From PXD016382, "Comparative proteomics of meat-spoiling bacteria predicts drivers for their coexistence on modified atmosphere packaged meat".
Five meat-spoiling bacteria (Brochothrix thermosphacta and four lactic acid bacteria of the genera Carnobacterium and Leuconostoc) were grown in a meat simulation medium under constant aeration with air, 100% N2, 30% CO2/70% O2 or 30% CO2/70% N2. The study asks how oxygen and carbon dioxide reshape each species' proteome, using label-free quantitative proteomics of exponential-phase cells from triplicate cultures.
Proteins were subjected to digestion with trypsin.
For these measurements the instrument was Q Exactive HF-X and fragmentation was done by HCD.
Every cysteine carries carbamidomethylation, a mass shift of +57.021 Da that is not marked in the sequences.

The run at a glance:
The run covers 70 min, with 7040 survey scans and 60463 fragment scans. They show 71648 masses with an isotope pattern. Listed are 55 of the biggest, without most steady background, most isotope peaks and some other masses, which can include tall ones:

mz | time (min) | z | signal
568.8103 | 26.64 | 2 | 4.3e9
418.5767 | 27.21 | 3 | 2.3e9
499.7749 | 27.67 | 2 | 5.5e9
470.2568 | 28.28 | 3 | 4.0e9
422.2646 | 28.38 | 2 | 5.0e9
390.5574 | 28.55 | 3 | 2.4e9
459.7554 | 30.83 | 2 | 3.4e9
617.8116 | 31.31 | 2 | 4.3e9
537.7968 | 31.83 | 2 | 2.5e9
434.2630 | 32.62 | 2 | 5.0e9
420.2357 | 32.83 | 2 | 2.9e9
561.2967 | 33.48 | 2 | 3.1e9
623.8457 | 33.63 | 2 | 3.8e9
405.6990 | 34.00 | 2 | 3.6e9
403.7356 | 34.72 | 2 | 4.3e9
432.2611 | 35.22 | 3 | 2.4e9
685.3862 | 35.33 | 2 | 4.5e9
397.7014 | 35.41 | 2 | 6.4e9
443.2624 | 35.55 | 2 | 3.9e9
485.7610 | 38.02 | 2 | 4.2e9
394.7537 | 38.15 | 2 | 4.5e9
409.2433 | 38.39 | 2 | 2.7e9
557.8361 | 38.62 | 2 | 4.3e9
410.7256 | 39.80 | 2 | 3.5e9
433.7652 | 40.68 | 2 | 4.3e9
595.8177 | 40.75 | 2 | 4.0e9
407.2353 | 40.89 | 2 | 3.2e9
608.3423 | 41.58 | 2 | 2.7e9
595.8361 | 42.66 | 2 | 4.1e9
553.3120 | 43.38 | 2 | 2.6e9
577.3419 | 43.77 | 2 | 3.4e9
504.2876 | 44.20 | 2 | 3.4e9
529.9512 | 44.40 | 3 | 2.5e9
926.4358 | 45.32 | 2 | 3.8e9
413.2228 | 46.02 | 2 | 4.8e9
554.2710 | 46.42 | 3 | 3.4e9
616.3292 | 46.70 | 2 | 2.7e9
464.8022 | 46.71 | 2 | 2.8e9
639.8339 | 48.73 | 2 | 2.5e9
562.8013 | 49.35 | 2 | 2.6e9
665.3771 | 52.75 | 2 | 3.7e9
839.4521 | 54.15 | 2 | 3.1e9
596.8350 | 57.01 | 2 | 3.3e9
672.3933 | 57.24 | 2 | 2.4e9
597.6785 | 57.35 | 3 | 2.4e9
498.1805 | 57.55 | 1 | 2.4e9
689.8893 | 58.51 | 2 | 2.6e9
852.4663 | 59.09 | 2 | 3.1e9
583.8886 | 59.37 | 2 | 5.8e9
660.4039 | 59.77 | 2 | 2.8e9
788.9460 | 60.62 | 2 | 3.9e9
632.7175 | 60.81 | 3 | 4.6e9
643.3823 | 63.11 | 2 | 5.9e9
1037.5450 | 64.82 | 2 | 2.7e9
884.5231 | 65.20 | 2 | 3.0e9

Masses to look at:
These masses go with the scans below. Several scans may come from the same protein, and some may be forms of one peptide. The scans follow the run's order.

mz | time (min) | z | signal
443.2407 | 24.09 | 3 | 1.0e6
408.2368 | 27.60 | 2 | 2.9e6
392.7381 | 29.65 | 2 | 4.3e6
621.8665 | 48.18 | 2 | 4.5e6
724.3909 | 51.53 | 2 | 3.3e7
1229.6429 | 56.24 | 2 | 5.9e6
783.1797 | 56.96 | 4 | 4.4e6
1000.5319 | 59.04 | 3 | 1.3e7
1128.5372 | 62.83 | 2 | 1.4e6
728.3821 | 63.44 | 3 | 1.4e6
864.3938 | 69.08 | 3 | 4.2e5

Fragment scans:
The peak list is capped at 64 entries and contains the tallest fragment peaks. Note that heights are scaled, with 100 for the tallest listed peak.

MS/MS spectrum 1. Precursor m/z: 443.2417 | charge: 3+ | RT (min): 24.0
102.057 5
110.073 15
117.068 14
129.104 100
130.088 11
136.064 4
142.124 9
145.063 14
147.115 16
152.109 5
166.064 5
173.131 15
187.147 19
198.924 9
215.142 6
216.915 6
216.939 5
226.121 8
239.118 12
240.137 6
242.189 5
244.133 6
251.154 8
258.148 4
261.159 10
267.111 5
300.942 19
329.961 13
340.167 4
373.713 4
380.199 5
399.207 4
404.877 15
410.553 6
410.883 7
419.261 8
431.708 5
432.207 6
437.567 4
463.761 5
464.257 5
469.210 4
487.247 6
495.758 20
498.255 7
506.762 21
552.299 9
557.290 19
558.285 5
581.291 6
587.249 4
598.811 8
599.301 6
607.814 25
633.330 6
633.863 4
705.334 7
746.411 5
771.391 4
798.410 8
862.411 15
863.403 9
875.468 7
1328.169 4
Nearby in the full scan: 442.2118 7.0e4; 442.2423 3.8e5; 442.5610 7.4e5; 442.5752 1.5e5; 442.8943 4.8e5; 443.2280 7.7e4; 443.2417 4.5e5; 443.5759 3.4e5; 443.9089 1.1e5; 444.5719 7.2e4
Peak annotations:
ion	m/z
y1 +K	147.12
y2 +N	261.16
y5 +DKE	633.33
y6 +L	746.41
y6^2	373.71
y8^2 +HE	506.76
y9^2 +T	557.29
y10^2 +T	607.81
b2 +LT	215.14
y1-H2O	129.10
y1-NH3	130.09
y2-NH3	244.13
y8-NH3^2	498.26
y10-H2O^2	598.81
y10-NH3^2	599.30
a2	187.15
precursor-NH3^3	437.57
int(TTH)	340.17
int(HEL)	380.20
int(TTHE)	469.21
Imm-E	102.06
Imm-H	110.07
Possible sequences: {"LTTHELDKENK": "high"}
Source protein: Maltose phosphorylase (mdxK, A0A2X0S1T0)

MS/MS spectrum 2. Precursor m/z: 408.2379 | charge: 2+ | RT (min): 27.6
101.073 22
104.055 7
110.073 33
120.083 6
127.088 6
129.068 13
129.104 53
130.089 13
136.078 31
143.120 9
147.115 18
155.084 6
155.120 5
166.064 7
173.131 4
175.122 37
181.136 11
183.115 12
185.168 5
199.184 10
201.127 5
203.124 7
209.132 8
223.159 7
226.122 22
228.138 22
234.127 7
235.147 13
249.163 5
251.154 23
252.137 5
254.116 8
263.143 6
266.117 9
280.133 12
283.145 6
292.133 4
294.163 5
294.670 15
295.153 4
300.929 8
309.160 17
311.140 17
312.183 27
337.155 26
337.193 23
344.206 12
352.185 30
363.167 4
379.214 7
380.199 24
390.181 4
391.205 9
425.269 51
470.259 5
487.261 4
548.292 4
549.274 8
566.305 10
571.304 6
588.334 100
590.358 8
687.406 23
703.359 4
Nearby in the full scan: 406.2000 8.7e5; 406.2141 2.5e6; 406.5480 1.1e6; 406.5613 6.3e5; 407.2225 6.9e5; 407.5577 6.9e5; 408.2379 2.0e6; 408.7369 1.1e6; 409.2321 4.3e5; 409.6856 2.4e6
Peak annotations:
ion	m/z
y1 +R	175.12
y2 +H	312.18
y3 +I	425.27
y4 +Y	588.33
y4^2	294.67
y5 +V	687.41
y5^2	344.21
b2 +GA	129.07
b3 +V	228.14
b4 +Y	391.21
y2-NH3	295.15
y4-NH3	571.30
a2	101.07
int(IH-CO)	223.16
int(VY-CO)	235.15
int(IH)	251.15
int(VY)	263.14
Imm-H	110.07
Imm-Y	136.08
Possible sequences: {"GAVYIHR": "high"}
Source protein: Hydroxymethylglutaryl-CoA synthase (mvaS, A0A1D2L756)

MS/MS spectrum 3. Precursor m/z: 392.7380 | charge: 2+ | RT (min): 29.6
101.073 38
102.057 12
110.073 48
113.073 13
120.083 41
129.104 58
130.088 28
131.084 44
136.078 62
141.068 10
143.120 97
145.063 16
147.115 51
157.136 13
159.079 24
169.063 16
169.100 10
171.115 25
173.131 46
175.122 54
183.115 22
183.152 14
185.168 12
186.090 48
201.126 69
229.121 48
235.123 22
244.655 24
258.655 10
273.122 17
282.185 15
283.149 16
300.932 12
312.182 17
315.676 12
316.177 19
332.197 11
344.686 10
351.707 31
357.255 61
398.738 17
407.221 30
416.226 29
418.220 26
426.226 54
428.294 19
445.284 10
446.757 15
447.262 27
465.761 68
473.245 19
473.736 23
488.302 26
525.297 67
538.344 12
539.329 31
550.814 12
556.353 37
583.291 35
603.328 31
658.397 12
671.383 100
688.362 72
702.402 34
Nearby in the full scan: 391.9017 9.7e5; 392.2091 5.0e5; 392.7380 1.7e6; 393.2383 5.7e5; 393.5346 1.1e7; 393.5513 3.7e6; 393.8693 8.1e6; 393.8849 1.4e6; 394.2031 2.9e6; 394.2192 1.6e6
Peak annotations:
ion	m/z
y1 +K	147.12
y3 +PI	357.26
y4 +A	428.29
y5 +Q	556.35
y6 +D	671.38
b2 +LD	229.12
y1-H2O	129.10
y1-NH3	130.09
y5-NH3	539.33
a2	201.13
int(API)	282.19
Imm-Q	101.07
Possible sequences: {"LDQAPIK": "high"}
Source protein: Hydroxymethylglutaryl-CoA synthase (mvaS, A0A1D2L756)

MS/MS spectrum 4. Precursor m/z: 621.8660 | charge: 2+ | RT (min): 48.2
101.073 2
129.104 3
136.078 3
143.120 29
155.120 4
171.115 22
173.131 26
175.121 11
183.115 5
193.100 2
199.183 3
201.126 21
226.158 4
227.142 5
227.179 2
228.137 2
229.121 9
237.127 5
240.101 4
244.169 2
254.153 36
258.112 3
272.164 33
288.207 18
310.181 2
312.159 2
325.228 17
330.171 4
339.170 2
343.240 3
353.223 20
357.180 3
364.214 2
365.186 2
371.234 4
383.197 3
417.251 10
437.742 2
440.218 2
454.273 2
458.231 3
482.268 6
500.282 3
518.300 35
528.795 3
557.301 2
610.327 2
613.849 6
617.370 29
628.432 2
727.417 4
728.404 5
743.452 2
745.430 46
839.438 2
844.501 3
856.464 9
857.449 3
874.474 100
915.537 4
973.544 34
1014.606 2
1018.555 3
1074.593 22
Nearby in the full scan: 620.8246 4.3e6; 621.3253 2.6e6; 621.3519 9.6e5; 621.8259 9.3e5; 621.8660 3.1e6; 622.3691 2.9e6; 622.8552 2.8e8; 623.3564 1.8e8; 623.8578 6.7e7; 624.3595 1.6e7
Peak annotations:
ion	m/z
y1 +R	175.12
y7	743.45
y8 +T	844.50
y9 +A	915.54
y10 +V	1014.61
b2 +EV	229.12
b5 +VAT	500.28
b3-H2O	310.18
b5-H2O	482.27
a2	201.13
Possible sequences: {"EVVATDGLLVAR": "medium"}
Source protein: Maltose phosphorylase (mdxK, A0A2X0S1T0), if the peptide is right
Likely also present: GLTVEQVTELR/2 at m/z 622.85, with b2 171.12, b3 272.16, y2 288.21, b4 371.23, y3 417.25, y4 518.30, y5 617.37, y6 745.43, y7 874.47, y8 973.54, y9 1074.59

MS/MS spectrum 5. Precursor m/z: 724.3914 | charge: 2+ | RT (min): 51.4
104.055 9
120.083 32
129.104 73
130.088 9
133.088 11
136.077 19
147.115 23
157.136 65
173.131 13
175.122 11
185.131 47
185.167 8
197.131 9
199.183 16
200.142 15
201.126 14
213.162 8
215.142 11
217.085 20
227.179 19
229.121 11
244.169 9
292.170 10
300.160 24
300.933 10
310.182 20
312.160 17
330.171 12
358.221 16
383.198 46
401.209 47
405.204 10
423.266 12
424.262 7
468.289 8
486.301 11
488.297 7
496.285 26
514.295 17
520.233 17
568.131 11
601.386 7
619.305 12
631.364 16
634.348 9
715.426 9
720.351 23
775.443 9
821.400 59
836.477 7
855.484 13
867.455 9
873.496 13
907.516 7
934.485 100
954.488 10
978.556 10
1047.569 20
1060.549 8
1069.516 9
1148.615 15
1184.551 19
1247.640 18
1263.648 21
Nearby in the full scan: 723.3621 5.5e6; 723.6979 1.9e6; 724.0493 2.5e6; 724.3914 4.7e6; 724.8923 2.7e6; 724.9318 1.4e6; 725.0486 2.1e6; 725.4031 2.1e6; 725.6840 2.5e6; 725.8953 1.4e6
Peak annotations:
ion	m/z
y1 +K	147.12
y3 +EE	405.20
y4 +D	520.23
y5 +V	619.31
y6 +T	720.35
y7 +T	821.40
y8 +I	934.49
y9 +I	1047.57
y10 +T	1148.62
y11 +D	1263.65
b2 +AL	185.13
b3 +D	300.16
b4 +T	401.21
b5 +I	514.30
y1-H2O	129.10
y1-NH3	130.09
b4-H2O	383.20
b5-H2O	496.29
a2	157.14
a5	486.30
int(TV-CO)	173.13
int(TI-H2O)	197.13
int(II-CO)	199.18
int(TV)	201.13
int(TI)	215.14
int(DT)	217.09
int(II)	227.18
int(LD)	229.12
int(LDT-H2O)	312.16
int(LDT)	330.17
Possible sequences: {"ALDTIITTVDEEK": "high"}
Source protein: Hydroxymethylglutaryl-CoA synthase (mvaS, A0A1D2L756)
Likely also present: KYPVLNASIDDSSDEIIYK/3 at m/z 724.05, with b2 292.17, y2 310.18, y3 423.27, b4 488.30, b6 715.43, y7 867.46, b8 873.50, y8 954.49, y9 1069.52, y10 1184.55

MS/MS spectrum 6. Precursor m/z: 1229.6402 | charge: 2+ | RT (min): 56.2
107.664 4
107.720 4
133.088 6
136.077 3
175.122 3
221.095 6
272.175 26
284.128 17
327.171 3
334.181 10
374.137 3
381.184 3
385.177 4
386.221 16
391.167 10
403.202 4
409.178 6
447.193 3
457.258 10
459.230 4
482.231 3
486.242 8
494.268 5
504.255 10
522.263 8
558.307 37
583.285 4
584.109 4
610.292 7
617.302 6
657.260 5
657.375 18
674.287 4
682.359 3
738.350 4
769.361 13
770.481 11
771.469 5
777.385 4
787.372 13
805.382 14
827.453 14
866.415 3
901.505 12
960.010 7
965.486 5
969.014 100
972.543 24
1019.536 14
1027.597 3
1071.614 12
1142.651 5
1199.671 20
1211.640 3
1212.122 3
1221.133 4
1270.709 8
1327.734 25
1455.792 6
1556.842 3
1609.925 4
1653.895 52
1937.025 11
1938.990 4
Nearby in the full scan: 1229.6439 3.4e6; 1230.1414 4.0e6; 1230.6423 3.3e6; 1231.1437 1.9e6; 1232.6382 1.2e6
Peak annotations:
ion	m/z
y1 +R	175.12
y2 +P	272.18
y3 +N	386.22
y4 +A	457.26
y5 +T	558.31
y6 +V	657.38
y8 +ML	901.51
y9 +A	972.54
y10 +V	1071.61
y11 +A	1142.65
y12 +G	1199.67
y13 +A	1270.71
y14 +G	1327.73
y15 +Q	1455.79
y16 +T	1556.84
y17 +P	1653.90
y17^2	827.45
y20 +PGE	1937.03
y20^2	969.01
y21^2 +T	1019.54
b2 +YG	221.10
b3 +L	334.18
b5 +ST	522.26
b8 +PGE	805.38
y20-H2O^2	960.01
b4-H2O	403.20
b5-H2O	504.26
b8-H2O	787.37
a5	494.27
a8	777.39
precursor-NH3^2	1221.13
int(PGE)	284.13
int(PTQ)	327.17
int(PGEP)	381.18
int(TPGE)	385.18
int(PGEPT)	482.23
int(PGEPTQ)	610.29
Imm-Y	136.08
Possible sequences: {"YGLSTPGEPTQGAGAVAMLVTANPR": "high"}
Source protein: Hydroxymethylglutaryl-CoA synthase (mvaS, A0A1D2L756)

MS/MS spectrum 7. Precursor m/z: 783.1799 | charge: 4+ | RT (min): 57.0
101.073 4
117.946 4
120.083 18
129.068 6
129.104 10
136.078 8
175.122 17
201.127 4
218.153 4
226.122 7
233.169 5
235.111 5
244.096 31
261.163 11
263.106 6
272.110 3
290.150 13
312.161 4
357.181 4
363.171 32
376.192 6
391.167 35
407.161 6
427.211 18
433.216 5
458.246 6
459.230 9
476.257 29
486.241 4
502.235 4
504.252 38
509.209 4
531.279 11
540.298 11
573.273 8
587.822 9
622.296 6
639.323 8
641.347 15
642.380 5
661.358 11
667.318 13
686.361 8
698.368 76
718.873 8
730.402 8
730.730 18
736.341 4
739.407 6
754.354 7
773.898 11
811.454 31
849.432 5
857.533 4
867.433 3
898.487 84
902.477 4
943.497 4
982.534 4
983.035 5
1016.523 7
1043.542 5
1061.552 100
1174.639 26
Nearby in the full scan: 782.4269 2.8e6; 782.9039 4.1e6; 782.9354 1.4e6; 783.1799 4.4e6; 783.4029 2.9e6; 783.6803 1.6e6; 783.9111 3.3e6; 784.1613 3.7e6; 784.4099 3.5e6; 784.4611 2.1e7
Peak annotations:
ion	m/z
y6	739.41
y7 +Y	902.48
y8 +N	1016.52
y11^2 +ELL	686.36
b6	642.38
b17^2	943.50
y1-H2O	129.10
Imm-Q	101.07
Imm-Y	136.08
Possible sequences: {"KALDTIITTVDEEKQAELLNYYQLSTK via the M+2 peak": "low"}
Source protein: Hydroxymethylglutaryl-CoA synthase (mvaS, A0A1D2L756), if the peptide is right

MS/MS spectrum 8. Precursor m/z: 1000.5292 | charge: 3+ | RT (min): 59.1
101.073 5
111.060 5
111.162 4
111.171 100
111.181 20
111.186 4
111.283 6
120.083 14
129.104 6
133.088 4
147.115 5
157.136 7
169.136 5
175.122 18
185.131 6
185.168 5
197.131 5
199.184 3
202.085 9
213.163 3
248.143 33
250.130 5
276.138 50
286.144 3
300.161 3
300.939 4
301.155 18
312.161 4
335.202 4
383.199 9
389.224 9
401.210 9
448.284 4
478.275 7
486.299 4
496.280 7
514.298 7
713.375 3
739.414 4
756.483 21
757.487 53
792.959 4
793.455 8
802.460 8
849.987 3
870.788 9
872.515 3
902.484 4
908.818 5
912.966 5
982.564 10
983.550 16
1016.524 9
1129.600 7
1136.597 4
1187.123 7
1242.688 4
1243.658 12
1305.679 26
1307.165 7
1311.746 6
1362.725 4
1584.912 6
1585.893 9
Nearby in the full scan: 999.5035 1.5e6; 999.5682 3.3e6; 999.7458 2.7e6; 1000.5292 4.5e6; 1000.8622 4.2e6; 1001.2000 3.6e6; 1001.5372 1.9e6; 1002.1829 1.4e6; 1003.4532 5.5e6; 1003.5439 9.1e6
Compared with scan 5, this peptide measures about 1551.80 Da heavier. The peaks in common include scan 5's b2, b3, b4, b5 and y1.
Peak annotations:
ion	m/z
y1 +K	147.12
y3 +ST	335.20
y4 +L	448.28
y6 +YQ	739.41
y7 +Y	902.48
y8 +N	1016.52
y9 +L	1129.60
y10 +L	1242.69
y19^2	1136.60
y20^2 +T	1187.12
y21^2 +I	1243.66
b2 +AL	185.13
b3 +D	300.16
b4 +T	401.21
b5 +I	514.30
y1-H2O	129.10
y12-NH3^2	713.38
b4-H2O	383.20
b5-H2O	496.28
b18-H2O^2	983.55
a2	157.14
a5	486.30
Imm-Q	101.07
Possible sequences: {"ALDTIITTVDEEKQAELLNYYQLSTK": "fairly high"}
Source protein: Hydroxymethylglutaryl-CoA synthase (mvaS, A0A1D2L756)

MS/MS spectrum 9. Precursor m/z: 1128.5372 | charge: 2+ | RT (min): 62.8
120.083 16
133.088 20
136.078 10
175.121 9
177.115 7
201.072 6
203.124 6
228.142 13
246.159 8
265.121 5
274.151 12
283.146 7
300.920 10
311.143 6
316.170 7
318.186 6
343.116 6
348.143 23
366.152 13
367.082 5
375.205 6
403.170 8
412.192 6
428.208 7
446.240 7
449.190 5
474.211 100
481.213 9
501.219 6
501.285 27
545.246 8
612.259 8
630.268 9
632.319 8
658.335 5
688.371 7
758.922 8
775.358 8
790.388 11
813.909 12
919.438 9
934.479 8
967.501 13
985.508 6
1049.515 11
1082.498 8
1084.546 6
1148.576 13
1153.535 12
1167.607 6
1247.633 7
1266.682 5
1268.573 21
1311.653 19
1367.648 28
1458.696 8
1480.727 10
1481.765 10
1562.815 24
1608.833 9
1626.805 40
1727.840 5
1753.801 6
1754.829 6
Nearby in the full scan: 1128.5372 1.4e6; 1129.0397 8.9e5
Peak annotations:
ion	m/z
y1 +R	175.12
y2 +A	246.16
y3 +E	375.21
y4 +A	446.24
y6 +EL	688.37
y8 +M[Oxidation]V	934.48
y9 +D	1049.52
y10 +V	1148.58
y11 +Y	1311.65
y14 +PAF	1626.81
y14^2	813.91
y15 +T	1727.84
b3 +MSF	366.15
b5 +YT	630.27
y9-CH4SO	985.51
y14-CH4SO	1562.82
b2-H2O	201.07
b3-H2O	348.14
b5-H2O	612.26
int(PAF)	316.17
int(FYT)	412.19
Imm-F	120.08
Imm-Y	136.08
Possible sequences: {"MSFYTPAFYVDM[Oxidation]VELAEAR": "high"}
Source protein: Hydroxymethylglutaryl-CoA synthase (mvaS, A0A1D2L756)
Likely also present: MVDGVCLIVDAYEGTMPQTR/2 at m/z 1128.05, with b4 403.17, y4 501.29, b7 775.36, y8 919.44, y11 1268.57, y12 1367.65, y13 1480.73

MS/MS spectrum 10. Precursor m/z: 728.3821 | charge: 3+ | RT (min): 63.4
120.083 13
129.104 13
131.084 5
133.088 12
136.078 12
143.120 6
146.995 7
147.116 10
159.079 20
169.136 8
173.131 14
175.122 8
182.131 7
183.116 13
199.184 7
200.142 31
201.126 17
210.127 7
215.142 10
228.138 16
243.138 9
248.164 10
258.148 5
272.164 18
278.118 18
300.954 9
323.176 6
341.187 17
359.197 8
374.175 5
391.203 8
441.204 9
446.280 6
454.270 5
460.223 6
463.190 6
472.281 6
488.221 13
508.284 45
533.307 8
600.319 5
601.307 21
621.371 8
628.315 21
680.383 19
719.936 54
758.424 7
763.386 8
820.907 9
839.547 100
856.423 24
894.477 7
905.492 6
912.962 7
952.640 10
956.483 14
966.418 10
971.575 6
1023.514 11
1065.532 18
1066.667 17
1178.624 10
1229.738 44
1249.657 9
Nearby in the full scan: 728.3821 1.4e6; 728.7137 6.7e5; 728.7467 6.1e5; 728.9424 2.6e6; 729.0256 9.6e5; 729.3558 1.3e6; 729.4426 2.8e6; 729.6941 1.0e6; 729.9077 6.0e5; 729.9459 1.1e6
Peak annotations:
ion	m/z
y1 +K	147.12
y2 +T	248.16
y4 +PY	508.28
y5 +L	621.37
y6 +H	758.42
y7 +F	905.49
y8 +C	1065.53
y9 +L	1178.62
y10 +A	1249.66
y12^2 +FE	763.39
y13^2 +D	820.91
y14^2 +A	856.42
y15^2 +L	912.96
y16^2 +S	956.48
b2 +TG	159.08
b3 +L	272.16
b4 +S	359.20
b5 +L	472.28
y1-H2O	129.10
b4-H2O	341.19
b5-H2O	454.27
a2	131.08
int(GLS)	258.15
int(ADFE)	463.19
Imm-F	120.08
Imm-Y	136.08
Possible sequences: {"TGLSLADFEALCFHLPYTK": "fairly high"}
Source protein: Hydroxymethylglutaryl-CoA synthase (mvaS, A0A1D2L756)

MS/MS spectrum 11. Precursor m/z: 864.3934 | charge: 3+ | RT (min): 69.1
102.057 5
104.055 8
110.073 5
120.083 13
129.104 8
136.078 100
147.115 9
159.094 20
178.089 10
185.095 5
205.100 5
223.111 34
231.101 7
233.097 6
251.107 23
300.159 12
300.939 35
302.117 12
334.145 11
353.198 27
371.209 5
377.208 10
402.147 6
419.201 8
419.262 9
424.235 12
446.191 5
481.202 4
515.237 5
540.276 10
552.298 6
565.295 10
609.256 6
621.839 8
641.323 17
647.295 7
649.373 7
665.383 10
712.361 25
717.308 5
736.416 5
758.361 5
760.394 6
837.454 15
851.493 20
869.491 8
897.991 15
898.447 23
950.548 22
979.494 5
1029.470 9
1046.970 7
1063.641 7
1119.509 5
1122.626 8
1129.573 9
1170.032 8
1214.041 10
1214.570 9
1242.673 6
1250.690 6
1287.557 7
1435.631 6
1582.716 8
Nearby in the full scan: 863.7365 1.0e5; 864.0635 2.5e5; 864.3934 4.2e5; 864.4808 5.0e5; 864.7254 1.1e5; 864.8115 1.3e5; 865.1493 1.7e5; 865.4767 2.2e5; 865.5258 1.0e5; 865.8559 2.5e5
Peak annotations:
ion	m/z
y1 +K	147.12
y3 +TE	377.21
y4 +Y	540.28
y5 +T	641.32
y6 +A	712.36
y7 +W	898.45
y8 +M	1029.47
y8^2	515.24
y10 +EE	1287.56
y17^2	1119.51
y18^2 +T	1170.03
b2 +YS	251.11
b4 +TE	481.20
b5 +Q	609.26
y1-H2O	129.10
b2-H2O	233.10
b3-H2O	334.15
a2	223.11
int(TE)	231.10
int(STEQ)	446.19
Imm-E	102.06
Imm-M	104.06
Imm-H	110.07
Imm-F	120.08
Imm-Y	136.08
Imm-W	159.09
Possible sequences: {"YSTEQYVHFFEEMWATYTEK via the M+2 peak": "high"}
Source protein: Hydroxymethylglutaryl-CoA synthase (mvaS, A0A1D2L756)

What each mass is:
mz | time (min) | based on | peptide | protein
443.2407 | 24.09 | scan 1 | LTTHELDKENK | mdxK
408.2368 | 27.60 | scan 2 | GAVYIHR | mvaS
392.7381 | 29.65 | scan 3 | LDQAPIK | mvaS
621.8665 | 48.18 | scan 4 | EVVATDGLLVAR (uncertain) | mdxK, if the peptide is right
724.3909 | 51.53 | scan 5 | ALDTIITTVDEEK | mvaS
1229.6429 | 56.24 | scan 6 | YGLSTPGEPTQGAGAVAMLVTANPR | mvaS
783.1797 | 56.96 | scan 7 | KALDTIITTVDEEKQAELLNYYQLSTK via the M+2 peak (only a guess) | mvaS, if the peptide is right
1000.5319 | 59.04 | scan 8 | ALDTIITTVDEEKQAELLNYYQLSTK | mvaS
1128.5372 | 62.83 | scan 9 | MSFYTPAFYVDM[Oxidation]VELAEAR | mvaS
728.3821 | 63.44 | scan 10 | TGLSLADFEALCFHLPYTK | mvaS
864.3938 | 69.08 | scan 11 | YSTEQYVHFFEEMWATYTEK via the M+2 peak | mvaS

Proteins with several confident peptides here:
- Scans 2, 3, 5, 6, 8, 9, 10 and 11: 8 peptides of Hydroxymethylglutaryl-CoA synthase (mvaS, A0A1D2L756). These scans cover residues 8-26, 88-94, 143-167, 200-238, 243-268 and 368-374 of its 388 residues. Scan 7 may belong here too.